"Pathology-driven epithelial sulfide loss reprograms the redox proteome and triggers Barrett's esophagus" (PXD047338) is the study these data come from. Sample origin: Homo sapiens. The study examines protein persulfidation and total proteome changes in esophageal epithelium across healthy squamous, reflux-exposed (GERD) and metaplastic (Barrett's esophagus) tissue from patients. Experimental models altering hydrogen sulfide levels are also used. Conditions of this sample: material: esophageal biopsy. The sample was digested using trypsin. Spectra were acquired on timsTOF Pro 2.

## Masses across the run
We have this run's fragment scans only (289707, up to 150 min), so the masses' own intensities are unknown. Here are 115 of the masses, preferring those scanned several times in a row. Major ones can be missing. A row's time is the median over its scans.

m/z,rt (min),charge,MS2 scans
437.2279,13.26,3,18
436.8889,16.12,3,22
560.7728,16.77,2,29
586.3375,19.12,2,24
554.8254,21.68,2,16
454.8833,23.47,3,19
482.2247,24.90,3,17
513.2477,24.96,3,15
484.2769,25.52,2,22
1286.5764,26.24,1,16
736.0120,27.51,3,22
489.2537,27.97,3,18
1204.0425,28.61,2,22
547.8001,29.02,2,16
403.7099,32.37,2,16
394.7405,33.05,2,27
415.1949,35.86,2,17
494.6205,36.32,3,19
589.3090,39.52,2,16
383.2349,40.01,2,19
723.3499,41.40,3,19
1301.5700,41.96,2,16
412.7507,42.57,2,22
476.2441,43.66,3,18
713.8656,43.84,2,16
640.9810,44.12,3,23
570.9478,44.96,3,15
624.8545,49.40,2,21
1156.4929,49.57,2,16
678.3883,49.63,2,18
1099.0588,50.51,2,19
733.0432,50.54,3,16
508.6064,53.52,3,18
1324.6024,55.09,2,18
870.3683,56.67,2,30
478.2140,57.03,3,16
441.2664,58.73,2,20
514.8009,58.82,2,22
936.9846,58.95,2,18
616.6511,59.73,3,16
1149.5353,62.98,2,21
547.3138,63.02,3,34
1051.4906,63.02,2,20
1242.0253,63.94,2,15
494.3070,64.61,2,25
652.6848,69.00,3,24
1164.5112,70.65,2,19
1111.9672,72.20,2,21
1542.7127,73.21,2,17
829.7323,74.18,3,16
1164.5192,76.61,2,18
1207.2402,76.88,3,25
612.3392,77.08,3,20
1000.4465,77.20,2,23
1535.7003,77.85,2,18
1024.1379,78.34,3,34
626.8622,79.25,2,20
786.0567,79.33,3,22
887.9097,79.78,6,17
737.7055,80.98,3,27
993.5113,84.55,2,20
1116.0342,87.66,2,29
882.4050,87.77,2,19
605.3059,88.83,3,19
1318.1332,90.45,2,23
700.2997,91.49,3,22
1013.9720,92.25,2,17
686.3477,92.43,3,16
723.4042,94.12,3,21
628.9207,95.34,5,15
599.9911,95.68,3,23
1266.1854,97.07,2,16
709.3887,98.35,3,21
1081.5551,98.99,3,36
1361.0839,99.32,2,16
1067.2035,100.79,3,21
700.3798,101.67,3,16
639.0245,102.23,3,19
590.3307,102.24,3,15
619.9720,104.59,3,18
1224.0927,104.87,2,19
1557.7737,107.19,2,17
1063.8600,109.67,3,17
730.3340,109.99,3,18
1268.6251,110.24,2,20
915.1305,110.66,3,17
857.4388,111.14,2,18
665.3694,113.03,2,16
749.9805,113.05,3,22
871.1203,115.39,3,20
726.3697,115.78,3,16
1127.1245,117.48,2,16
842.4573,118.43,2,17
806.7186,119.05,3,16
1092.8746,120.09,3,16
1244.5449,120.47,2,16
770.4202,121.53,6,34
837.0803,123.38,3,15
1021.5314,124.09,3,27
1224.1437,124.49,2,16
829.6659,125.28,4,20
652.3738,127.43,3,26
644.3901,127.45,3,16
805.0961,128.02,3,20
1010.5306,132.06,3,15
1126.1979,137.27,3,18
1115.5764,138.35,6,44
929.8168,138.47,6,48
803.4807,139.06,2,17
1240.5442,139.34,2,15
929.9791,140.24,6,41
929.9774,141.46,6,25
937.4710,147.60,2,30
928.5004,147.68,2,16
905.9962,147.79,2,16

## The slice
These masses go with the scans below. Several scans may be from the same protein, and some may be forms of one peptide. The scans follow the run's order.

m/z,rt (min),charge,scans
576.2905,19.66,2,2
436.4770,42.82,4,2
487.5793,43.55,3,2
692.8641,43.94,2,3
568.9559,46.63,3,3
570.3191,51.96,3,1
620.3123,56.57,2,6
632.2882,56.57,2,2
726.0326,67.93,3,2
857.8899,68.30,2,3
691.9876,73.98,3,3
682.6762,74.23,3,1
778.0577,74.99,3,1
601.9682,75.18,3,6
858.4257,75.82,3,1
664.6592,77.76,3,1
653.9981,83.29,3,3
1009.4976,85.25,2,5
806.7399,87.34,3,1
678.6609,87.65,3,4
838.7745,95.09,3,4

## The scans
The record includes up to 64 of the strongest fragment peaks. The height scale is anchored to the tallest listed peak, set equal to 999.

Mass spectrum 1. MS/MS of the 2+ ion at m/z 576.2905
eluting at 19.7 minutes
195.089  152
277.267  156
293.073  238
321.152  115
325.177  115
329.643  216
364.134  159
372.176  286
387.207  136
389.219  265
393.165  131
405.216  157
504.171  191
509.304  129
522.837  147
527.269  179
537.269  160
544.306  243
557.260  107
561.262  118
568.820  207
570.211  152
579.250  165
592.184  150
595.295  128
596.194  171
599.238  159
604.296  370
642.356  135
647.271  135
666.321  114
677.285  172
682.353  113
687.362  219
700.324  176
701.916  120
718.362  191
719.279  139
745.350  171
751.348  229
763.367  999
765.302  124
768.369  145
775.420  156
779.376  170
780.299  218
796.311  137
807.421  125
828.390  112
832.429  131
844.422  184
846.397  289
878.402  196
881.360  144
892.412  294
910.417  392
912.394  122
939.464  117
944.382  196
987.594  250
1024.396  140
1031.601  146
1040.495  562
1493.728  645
ID: LKM(+15.99)PEM(+31.99)NIK
Confidence in the match: highly likely
Ions assigned:
537.269,y4
666.321,y5
763.367,y6
910.417,y7
389.219,b3
745.350,y6-H2O
828.390,b7-CH4SO

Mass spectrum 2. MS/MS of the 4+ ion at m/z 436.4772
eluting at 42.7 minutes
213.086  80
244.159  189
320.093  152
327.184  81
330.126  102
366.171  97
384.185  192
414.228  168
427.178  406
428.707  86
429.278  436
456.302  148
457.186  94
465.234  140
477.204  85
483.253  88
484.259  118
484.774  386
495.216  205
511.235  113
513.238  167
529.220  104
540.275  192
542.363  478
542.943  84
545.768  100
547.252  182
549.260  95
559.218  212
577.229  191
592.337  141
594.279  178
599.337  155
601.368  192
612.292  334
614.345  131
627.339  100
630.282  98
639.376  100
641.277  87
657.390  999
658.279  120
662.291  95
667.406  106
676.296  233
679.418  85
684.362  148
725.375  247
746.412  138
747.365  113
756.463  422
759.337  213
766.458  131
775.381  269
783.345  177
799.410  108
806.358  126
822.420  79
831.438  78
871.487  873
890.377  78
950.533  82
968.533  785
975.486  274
ID: VEGDM(+15.99)KVPDVDIKGPK
Confidence in the match: almost certain
Ions assigned:
429.278,y4
542.363,y5
657.390,y6
756.463,y7
871.487,y8
968.533,y9
484.774,y9^2
822.420,y15^2
676.296,b6
639.376,y6-H2O
950.533,y9-H2O
658.279,b6-H2O
320.093,internal GDM(+15.99)

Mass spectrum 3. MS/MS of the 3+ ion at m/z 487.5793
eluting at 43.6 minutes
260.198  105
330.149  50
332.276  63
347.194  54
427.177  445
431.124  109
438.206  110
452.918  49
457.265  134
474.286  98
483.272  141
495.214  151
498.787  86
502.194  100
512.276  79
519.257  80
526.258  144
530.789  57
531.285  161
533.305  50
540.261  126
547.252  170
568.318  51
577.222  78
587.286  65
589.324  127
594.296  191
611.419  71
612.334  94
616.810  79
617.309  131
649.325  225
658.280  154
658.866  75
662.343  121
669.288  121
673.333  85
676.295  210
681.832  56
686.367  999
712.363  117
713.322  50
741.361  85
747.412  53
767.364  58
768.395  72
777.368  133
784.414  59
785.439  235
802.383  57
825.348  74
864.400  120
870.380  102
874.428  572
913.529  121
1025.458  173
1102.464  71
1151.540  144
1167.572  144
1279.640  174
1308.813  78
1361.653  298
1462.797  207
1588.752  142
Relative to scan 2, the neutral mass is about 282.16 Da lighter. Recurring here: scan 2's b6. Moved by the same mass: scan 2's y5 to 260.198 (y2 here), y8 to 589.324 (y5 here), y9 to 686.367 (y6 here).
ID: VEGDM(+15.99)KVPDVDIK
Confidence in the match: almost certain
Ions assigned:
260.198,y2
474.286,y4
589.324,y5
686.367,y6
785.439,y7
913.529,y8
457.265,y8^2
530.789,y9^2
616.810,y11^2
1361.653,y12
676.295,b6
768.395,y7-NH3
498.787,y9-CH4SO^2
658.280,b6-H2O
427.177,internal PDVD
540.261,internal PDVDI

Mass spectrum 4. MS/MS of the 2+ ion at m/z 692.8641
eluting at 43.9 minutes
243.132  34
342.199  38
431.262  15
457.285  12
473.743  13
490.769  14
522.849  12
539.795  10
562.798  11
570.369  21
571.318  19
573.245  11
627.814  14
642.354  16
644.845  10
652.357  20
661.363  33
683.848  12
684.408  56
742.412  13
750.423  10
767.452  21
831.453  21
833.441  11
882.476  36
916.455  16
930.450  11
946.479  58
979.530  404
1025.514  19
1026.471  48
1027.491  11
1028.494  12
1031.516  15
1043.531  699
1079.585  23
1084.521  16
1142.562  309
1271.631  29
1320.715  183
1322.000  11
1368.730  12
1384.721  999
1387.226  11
ID: LEVPDM(+15.99)NIRGPK
Confidence in the match: almost certain
Ions assigned:
457.285,y4
570.369,y5
684.408,y6
831.453,y7
946.479,y8
473.743,y8^2
1043.531,y9
1271.631,y11
243.132,b2
342.199,b3
1084.521,b9
767.452,y7-CH4SO
882.476,y8-CH4SO
979.530,y9-CH4SO
1025.514,y9-H2O
562.798,y10-H2O^2
627.814,y11-NH3^2
683.848,prec-H2O^2
1384.721,prec

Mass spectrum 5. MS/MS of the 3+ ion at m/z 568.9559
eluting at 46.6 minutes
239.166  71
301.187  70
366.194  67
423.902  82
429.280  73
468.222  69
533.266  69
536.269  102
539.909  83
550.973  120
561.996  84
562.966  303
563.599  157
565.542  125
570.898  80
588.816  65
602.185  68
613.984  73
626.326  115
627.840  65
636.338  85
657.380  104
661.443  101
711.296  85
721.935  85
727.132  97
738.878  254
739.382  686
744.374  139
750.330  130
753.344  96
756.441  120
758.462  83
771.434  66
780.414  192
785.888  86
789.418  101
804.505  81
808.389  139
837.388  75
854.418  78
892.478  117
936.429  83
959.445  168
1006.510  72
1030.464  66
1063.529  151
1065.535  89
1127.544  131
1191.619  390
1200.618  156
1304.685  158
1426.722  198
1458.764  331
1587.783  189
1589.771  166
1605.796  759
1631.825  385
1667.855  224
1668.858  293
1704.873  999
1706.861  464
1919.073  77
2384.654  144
ID: VEGDLKGPEVDIKGPK with an aluminium ion in place of three protons (+23.958 Da) (unlocalised)
Confidence in the match: about even
Other possibilities: VEGDLKGPEVDLKGPK + an aluminium ion in place of three protons (+23.958 Da) (site open) [about even]
These differ only by I and L, which have the same mass.
Ions assigned (top candidate):
301.187,y3
429.280,y4
780.414,y7
1006.510,y9
1063.529,y10
1191.619,y11
738.878,y14^2
1605.796,y15
1587.783,y15-H2O
1704.873,prec

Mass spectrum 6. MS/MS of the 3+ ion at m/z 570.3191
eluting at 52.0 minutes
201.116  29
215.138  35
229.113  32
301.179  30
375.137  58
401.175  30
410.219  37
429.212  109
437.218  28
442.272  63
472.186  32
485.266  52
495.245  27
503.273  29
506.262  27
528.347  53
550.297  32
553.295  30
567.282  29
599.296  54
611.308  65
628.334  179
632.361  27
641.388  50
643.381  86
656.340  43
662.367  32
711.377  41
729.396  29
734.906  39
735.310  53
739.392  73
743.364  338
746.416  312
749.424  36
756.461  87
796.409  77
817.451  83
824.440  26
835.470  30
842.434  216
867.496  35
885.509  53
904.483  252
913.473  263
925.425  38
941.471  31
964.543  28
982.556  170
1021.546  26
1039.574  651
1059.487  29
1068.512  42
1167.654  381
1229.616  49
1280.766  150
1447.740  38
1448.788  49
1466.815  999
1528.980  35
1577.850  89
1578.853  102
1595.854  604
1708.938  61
ID: LEGELKGPELDVKGPK
Confidence in the match: almost certain
Ions assigned:
528.347,y5
643.381,y6
756.461,y7
885.509,y8
982.556,y9
1039.574,y10
1167.654,y11
1280.766,y12
1466.815,y14
1595.854,y15
824.440,b8
867.496,y8-H2O
964.543,y9-H2O
632.361,y12-NH3^2
1577.850,y15-H2O
1578.853,y15-NH3
1448.788,b14-NH3
215.138,a2
1708.938,prec

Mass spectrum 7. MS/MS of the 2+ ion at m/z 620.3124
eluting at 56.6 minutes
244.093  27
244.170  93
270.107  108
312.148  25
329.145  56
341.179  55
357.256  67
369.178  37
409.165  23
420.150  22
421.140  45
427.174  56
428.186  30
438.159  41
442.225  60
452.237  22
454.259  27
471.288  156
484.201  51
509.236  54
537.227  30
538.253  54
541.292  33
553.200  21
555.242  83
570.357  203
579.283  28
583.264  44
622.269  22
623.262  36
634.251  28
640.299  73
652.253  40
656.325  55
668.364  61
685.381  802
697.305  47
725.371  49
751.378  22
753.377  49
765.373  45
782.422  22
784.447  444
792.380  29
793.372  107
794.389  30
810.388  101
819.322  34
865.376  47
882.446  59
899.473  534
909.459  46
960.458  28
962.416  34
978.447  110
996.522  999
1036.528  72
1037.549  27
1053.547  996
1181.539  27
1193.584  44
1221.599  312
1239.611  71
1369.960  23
ID: GEGPDVDVNLPK
Confidence in the match: almost certain
Ions assigned:
471.288,y4
570.357,y5
685.381,y6
784.447,y7
899.473,y8
996.522,y9
1053.547,y10
244.093,b3
555.242,b6
454.259,y4-NH3
668.364,y6-NH3
882.446,y8-NH3
1036.528,y10-NH3
438.159,b5-H2O
537.227,b6-H2O
652.253,b7-H2O
978.447,b10-H2O
1239.611,prec
270.107,internal GPD
329.145,internal DVN
442.225,internal DVNL

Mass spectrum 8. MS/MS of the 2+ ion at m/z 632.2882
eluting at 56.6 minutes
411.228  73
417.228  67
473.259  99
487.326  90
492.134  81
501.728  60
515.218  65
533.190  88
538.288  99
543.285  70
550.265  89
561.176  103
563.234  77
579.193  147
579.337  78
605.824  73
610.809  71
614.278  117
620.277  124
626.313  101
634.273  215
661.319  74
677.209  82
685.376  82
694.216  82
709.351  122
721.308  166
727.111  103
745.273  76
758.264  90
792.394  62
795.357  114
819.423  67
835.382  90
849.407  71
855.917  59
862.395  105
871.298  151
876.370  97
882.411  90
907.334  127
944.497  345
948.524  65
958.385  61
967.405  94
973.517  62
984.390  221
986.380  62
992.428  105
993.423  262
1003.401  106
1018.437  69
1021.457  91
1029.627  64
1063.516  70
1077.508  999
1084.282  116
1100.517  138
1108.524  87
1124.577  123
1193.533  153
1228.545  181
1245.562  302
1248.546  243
ID: not identified

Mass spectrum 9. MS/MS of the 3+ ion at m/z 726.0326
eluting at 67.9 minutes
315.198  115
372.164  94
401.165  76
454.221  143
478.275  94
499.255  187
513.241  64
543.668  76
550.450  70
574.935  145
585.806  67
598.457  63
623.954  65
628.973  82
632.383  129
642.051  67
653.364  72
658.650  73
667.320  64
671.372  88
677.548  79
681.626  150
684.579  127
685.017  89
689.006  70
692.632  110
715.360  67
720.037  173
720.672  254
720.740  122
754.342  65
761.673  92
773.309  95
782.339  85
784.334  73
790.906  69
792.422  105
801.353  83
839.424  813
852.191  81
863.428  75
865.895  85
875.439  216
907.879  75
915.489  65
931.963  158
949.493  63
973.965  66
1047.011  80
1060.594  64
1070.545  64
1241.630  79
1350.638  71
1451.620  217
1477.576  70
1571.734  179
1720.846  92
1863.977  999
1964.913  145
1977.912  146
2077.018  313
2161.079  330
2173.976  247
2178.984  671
ID: VDVNAPDVQAPDWHLKM(+15.99)PK
Confidence in the match: highly likely
Ions assigned:
632.383,y5
1070.545,y8
790.906,y13^2
839.424,y14^2
931.963,y16^2
2077.018,y18
499.255,b5
720.037,prec-H2O^3

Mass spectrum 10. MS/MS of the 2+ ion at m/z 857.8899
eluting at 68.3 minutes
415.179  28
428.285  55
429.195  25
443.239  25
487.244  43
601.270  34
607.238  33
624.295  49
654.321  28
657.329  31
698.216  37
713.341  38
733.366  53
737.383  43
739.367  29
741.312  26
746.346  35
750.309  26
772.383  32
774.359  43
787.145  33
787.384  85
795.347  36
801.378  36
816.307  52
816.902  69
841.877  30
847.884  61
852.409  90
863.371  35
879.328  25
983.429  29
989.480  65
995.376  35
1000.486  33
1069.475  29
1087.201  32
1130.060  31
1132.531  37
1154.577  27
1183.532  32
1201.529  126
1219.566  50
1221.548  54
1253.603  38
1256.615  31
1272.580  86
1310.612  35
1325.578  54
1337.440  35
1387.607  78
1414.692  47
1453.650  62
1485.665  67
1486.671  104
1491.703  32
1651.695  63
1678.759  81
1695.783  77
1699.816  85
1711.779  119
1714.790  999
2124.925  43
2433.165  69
ID: IDVDAPDIDIHGPDAK + an aluminium ion in place of three protons (+23.958 Da) (site open)
Confidence in the match: about even
Ions assigned:
487.244,y5
624.295,y6
737.383,y7
852.409,y8
1201.529,y11
601.270,y11^2
1272.580,y12
1387.607,y13
1486.671,y14
863.371,b8
1183.532,y11-H2O

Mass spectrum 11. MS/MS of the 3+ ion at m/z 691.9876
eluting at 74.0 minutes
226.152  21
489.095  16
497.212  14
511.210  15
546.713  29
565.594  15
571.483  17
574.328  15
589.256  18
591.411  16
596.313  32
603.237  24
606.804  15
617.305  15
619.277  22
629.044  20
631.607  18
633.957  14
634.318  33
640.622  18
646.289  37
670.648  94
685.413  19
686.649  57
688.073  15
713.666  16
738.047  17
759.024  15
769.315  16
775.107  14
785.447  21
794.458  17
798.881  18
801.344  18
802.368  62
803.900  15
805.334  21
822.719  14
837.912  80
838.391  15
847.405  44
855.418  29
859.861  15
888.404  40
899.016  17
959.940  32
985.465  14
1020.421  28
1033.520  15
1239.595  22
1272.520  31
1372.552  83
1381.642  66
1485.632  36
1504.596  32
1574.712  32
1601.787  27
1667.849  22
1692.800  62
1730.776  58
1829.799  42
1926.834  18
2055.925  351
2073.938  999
ID: FSM(+15.99)PGFKGEGPDVDVNLPK with an aluminium ion in place of three protons (+23.958 Da) (unlocalised)
Confidence in the match: less likely
Other possibilities: FSMP(+15.99)GFKGEGPDVDVNLPK, carrying an aluminium ion in place of three protons (+23.958 Da) at an undetermined site [less likely]
Positional isomers that this scan does not fully resolve.
Ions assigned (top candidate):
1692.800,y16
1504.596,b14
837.912,y16-H2O^2
838.391,y16-NH3^2
1372.552,b13-NH3

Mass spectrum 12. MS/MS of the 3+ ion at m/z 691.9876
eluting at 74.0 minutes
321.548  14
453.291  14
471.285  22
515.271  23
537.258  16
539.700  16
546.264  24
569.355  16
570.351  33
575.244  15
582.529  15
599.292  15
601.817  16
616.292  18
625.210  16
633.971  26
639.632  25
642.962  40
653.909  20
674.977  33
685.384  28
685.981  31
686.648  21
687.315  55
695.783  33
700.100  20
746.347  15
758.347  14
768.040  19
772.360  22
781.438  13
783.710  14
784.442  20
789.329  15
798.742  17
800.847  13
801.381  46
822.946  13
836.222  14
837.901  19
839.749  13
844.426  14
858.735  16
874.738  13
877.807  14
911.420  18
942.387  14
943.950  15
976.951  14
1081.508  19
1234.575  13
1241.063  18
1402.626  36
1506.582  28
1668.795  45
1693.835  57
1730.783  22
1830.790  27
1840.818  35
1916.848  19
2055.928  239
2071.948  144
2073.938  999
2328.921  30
ID: FSMP(+15.99)GFKGEGPDVDVNLPK plus an aluminium ion in place of three protons (+23.958 Da), site not determined
Confidence in the match: less likely
Other possibilities: FSM(+15.99)PGFKGEGPDVDVNLPK, carrying an aluminium ion in place of three protons (+23.958 Da) at an undetermined site [less likely]
Positional isomers that this scan does not fully resolve.
Ions assigned (top candidate):
471.285,y4
570.351,y5
685.384,y6
784.442,y7
539.700,b10^2
1830.790,b17
687.315,y13-H2O^2
911.420,y17-H2O^2
685.981,prec-H2O^3

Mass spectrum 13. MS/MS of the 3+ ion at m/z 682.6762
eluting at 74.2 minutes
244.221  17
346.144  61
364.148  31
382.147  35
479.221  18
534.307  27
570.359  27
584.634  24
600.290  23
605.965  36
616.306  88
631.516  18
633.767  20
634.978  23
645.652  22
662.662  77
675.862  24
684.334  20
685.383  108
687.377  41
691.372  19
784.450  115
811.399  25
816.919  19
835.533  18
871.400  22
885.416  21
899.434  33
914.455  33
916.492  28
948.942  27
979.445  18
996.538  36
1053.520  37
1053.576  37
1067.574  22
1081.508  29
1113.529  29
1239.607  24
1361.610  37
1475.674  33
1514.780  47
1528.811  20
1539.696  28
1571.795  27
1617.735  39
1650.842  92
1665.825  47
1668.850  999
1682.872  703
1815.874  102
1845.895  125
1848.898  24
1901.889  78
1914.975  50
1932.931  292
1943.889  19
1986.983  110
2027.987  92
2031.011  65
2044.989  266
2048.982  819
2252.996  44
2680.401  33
ID: ISM(+31.99)PGFKGEGPEVDVNLPK
Confidence in the match: highly likely
Ions assigned:
570.359,y5
685.383,y6
784.450,y7
1067.574,y10
691.372,y13^2
1528.811,y14
1682.872,y16
1845.895,y17
1932.931,y18
364.148,b3
979.445,b9
1665.825,y16-NH3
914.455,y17-H2O^2
346.144,b3-H2O
616.306,internal PGFKGE

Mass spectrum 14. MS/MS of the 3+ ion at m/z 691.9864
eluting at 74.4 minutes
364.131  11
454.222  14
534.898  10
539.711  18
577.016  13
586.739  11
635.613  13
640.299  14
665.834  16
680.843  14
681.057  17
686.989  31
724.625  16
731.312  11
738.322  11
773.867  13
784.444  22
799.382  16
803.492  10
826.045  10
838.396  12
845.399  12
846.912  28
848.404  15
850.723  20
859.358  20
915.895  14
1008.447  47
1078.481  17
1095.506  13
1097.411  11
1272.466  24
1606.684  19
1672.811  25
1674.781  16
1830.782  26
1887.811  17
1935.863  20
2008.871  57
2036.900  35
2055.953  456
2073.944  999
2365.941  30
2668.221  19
ID: FSM(+15.99)PGFKGEGPDVDVNLPK + an aluminium ion in place of three protons (+23.958 Da) (site open)
Confidence in the match: about even
Ions assigned:
784.444,y7
846.912,y16^2
539.711,b10^2
859.358,b16^2
1830.782,b17
915.895,b17^2
1674.781,y16-H2O
838.396,y16-NH3^2
364.131,b3-H2O
1272.466,b12-H2O
2073.944,prec

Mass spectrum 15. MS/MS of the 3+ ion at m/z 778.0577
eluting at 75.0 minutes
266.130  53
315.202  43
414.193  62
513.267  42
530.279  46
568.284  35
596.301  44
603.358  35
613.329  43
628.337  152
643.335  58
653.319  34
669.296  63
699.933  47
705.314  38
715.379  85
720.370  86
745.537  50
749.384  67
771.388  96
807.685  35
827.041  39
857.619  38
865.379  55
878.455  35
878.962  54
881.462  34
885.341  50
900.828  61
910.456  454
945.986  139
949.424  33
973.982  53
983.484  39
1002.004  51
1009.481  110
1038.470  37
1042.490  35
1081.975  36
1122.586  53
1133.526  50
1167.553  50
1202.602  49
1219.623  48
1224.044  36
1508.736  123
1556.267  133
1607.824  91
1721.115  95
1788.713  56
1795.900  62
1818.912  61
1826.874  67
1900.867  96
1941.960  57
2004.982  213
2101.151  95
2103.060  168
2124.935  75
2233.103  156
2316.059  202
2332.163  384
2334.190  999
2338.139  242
ID: VDINAPDVGVQGPDWHLKM(+15.99)PK
Confidence in the match: highly likely
Ions assigned:
1508.736,y13
1607.824,y14
910.456,y16^2
945.986,y17^2
2004.982,y18
2233.103,y20
513.267,b5
1941.960,b18
878.455,y16-CH4SO^2
1795.900,b17-H2O
2332.163,prec
878.962,y16-CH4SO^2 13C

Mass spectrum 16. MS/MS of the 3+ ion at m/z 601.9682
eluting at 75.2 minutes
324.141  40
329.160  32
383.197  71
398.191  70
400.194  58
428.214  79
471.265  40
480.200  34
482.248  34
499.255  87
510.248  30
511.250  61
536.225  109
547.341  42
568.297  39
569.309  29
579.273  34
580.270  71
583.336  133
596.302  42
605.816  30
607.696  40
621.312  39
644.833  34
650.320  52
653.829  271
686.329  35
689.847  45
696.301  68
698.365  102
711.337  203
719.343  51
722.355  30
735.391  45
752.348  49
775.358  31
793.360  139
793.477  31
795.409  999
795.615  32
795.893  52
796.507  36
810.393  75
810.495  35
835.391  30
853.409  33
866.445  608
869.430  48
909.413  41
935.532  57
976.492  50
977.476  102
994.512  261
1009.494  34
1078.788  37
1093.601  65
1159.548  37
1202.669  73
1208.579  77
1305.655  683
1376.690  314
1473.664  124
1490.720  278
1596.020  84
ID: VDVNAPDVQAPDWHLK
Confidence in the match: almost certain
Ions assigned:
583.336,y4
698.365,y5
795.409,y6
866.445,y7
994.512,y8
1305.655,y11
1376.690,y12
1490.720,y13
428.214,b4
499.255,b5
596.302,b6
711.337,b7
810.393,b8
1009.494,b10
976.492,y8-H2O
977.476,y8-NH3
579.273,b6-NH3
793.360,b8-NH3
511.250,internal PDVQA
536.225,internal PDWH

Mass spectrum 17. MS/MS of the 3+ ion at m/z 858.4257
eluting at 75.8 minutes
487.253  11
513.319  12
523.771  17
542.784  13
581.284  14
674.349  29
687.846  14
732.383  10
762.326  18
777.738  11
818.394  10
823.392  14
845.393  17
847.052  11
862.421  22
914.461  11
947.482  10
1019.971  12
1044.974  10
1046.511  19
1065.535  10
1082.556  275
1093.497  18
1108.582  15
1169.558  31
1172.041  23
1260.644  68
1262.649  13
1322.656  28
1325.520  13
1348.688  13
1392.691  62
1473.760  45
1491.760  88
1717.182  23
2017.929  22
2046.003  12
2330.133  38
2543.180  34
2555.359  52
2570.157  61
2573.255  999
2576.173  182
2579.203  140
ID: LEGDLKGPHVDVSGPDIDIEGPEGK
Confidence in the match: highly likely
Ions assigned:
487.253,y5
1169.558,y11
2046.003,y20
947.482,b9
523.771,b10^2
581.284,b11^2
1260.644,b12
674.349,b13^2
2573.255,prec

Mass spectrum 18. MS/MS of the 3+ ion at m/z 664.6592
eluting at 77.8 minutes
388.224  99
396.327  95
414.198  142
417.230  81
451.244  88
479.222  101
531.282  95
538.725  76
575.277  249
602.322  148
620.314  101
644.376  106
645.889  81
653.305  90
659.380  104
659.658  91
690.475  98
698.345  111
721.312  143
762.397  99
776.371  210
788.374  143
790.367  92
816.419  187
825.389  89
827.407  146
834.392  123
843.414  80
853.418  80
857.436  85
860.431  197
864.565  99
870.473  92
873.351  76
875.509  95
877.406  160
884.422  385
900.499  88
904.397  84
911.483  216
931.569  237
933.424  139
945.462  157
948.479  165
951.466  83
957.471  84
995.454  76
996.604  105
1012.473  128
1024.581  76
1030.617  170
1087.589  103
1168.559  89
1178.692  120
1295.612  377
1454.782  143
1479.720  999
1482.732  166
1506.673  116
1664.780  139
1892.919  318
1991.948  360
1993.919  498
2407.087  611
ID: VDINAPDVGVQGPDW(+31.99)HLK
Confidence in the match: less likely
Ions assigned:
827.407,y6
414.198,y6^2
884.422,y7
1012.473,y8
1168.559,y10
1479.720,y13
1664.780,y15
1892.919,y17
995.454,y8-NH3

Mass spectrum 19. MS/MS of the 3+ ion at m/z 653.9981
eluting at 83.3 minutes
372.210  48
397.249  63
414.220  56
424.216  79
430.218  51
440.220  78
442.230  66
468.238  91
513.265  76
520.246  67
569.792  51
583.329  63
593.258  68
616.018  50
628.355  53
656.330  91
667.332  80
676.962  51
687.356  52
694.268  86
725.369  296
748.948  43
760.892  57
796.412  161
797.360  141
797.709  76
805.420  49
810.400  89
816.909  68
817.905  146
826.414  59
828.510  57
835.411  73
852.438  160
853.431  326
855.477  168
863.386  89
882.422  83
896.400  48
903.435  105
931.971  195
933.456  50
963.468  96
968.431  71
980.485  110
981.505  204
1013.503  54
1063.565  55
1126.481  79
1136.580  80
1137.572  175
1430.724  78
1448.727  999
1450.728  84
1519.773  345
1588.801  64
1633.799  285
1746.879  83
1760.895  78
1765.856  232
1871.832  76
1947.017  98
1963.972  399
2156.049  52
ID: VDINAPDVGVQGPDWHLK
Confidence in the match: highly likely
Ions assigned:
397.249,y3
583.329,y4
852.438,y7
980.485,y8
1136.580,y10
816.909,y15^2
442.230,b4
513.265,b5
835.411,y7-NH3
667.332,y12-NH3^2
1430.724,y13-NH3
424.216,b4-H2O
963.468,b10-NH3

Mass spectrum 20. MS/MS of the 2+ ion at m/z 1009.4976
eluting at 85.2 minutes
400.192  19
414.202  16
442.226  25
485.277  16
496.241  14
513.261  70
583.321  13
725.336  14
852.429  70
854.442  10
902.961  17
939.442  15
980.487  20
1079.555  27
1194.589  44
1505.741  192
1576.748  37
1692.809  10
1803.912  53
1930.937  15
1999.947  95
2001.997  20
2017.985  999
ID: VDINAPDVDVQGPDWHLK
Confidence in the match: highly likely
Ions assigned:
583.321,y4
852.429,y7
980.487,y8
1079.555,y9
1194.589,y10
1505.741,y13
1576.748,y14
1803.912,y16
442.226,b4
513.261,b5
725.336,b7
939.442,b9
496.241,b5-NH3
2017.985,prec

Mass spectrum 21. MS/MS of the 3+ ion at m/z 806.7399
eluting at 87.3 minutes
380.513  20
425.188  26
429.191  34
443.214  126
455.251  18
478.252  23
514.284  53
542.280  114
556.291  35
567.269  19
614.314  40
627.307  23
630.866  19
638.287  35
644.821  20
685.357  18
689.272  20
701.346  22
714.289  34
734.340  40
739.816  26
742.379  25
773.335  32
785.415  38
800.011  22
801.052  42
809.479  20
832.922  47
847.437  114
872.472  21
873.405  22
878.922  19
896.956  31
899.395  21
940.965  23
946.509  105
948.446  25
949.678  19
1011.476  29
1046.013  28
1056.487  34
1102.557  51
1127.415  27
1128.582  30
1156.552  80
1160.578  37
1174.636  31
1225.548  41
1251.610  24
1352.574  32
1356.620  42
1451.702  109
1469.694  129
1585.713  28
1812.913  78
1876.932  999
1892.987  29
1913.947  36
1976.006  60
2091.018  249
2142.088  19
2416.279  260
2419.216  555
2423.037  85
ID: VDIDVPDVNVQGPDWHLKM(+15.99)PK
Confidence in the match: highly likely
Ions assigned:
832.922,y14^2
1876.932,y16
1976.006,y17
2091.018,y18
1046.013,y18^2
1102.557,y19^2
443.214,b4
542.280,b5
1251.610,b12
514.284,a5
801.052,prec-NH3^3
Further peaks fit a co-eluting peptide: WRVENQENVSNLVIEDTELK/3 at m/z 805.74, with y7 847.437, y8 946.509, b8 1056.487, b11 1356.620

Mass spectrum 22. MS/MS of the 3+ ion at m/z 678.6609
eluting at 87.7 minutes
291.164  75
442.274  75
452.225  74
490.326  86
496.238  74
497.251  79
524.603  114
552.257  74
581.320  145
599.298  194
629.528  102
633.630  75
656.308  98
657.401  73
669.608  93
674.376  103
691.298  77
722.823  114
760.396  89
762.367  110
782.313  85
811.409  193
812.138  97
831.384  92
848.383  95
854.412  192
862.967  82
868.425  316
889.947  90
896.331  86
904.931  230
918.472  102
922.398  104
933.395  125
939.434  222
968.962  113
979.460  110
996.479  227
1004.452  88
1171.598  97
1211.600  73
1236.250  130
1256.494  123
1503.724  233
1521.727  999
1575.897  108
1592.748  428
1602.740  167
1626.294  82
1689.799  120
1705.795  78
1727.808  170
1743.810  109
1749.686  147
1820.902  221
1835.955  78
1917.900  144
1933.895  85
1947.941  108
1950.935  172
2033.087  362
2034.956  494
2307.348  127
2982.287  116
ID: VDINAPDVDVQGPDW(+15.99)HLK
Confidence in the match: less likely
Other possibilities: VDINAPDVDVQGP(+15.99)DWHLK [less likely]
Positional isomers that this scan does not fully resolve.
Ions assigned (top candidate):
811.409,y6
868.425,y7
996.479,y8
1521.727,y13
1592.748,y14
939.434,b9
979.460,y8-NH3
1503.724,y13-H2O
1689.799,y15-NH3
1917.900,y17-NH3
496.238,b5-NH3
922.398,b9-NH3

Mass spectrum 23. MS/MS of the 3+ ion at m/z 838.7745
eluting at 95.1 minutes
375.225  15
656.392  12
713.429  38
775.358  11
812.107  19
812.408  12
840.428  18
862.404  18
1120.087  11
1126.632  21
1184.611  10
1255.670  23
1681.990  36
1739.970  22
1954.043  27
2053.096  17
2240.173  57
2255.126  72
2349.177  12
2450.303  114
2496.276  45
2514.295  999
ID: M(+15.99)KGEVDVSLANVEGDLKGPALDIK
Confidence in the match: almost certain
Ions assigned:
375.225,y3
656.392,y6
713.429,y7
1126.632,y11
1255.670,y12
1739.970,y17
1954.043,y19
2053.096,y20
1120.087,y22^2
775.358,b7
862.404,b8
2255.126,b22
1184.611,b23^2
2514.295,prec

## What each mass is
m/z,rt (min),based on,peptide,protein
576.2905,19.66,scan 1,LKM(+15.99)PEM(+31.99)NIK,AHNAK
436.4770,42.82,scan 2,VEGDM(+15.99)KVPDVDIKGPK,AHNAK
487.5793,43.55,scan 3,VEGDM(+15.99)KVPDVDIK,AHNAK
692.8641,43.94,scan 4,LEVPDM(+15.99)NIRGPK,AHNAK
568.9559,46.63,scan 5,"VEGDLKGPEVDIKGPK, carrying an aluminium ion in place of three protons (+23.958 Da) at an undetermined site (I or L uncertain)",AHNAK
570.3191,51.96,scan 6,LEGELKGPELDVKGPK,AHNAK
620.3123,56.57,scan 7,GEGPDVDVNLPK,AHNAK
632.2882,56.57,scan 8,no label,-
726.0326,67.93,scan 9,VDVNAPDVQAPDWHLKM(+15.99)PK,AHNAK
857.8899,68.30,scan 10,IDVDAPDIDIHGPDAK with an aluminium ion in place of three protons (+23.958 Da) (unlocalised) (only a guess),"AHNAK, if the peptide is right"
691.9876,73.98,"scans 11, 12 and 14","FSM(+15.99)PGFKGEGPDVDVNLPK plus an aluminium ion in place of three protons (+23.958 Da), site not determined (only a guess)","AHNAK, if the peptide is right"
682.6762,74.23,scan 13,ISM(+31.99)PGFKGEGPEVDVNLPK,AHNAK
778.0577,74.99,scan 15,VDINAPDVGVQGPDWHLKM(+15.99)PK,AHNAK
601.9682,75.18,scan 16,VDVNAPDVQAPDWHLK,AHNAK
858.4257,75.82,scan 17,LEGDLKGPHVDVSGPDIDIEGPEGK,AHNAK
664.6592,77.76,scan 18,VDINAPDVGVQGPDW(+31.99)HLK (only a guess),"AHNAK, if the peptide is right"
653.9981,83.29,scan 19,VDINAPDVGVQGPDWHLK,AHNAK
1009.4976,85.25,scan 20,VDINAPDVDVQGPDWHLK,AHNAK
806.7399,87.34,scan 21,VDIDVPDVNVQGPDWHLKM(+15.99)PK,AHNAK
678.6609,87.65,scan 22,VDINAPDVDVQGPDW(+15.99)HLK (only a guess),"AHNAK, if the peptide is right"
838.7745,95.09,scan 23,M(+15.99)KGEVDVSLANVEGDLKGPALDIK,AHNAK

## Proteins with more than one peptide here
- Scans 1, 2, 3, 4, 5, 6, 7, 9, 13, 15, 16, 17, 19, 20, 21 and 23: 16 peptides of Neuroblast differentiation-associated protein AHNAK (AHNAK, Q09666). These scans cover residues 2337-2352, 2411-2435, 2482-2512, 2567-2575, 2604-2640, 2781-2792, 2876-2896, 3116-3149, 3158-3176 and 3233-3256 of its 5890 residues. Scans 10, 11, 12, 14, 18 and 22 may belong here too.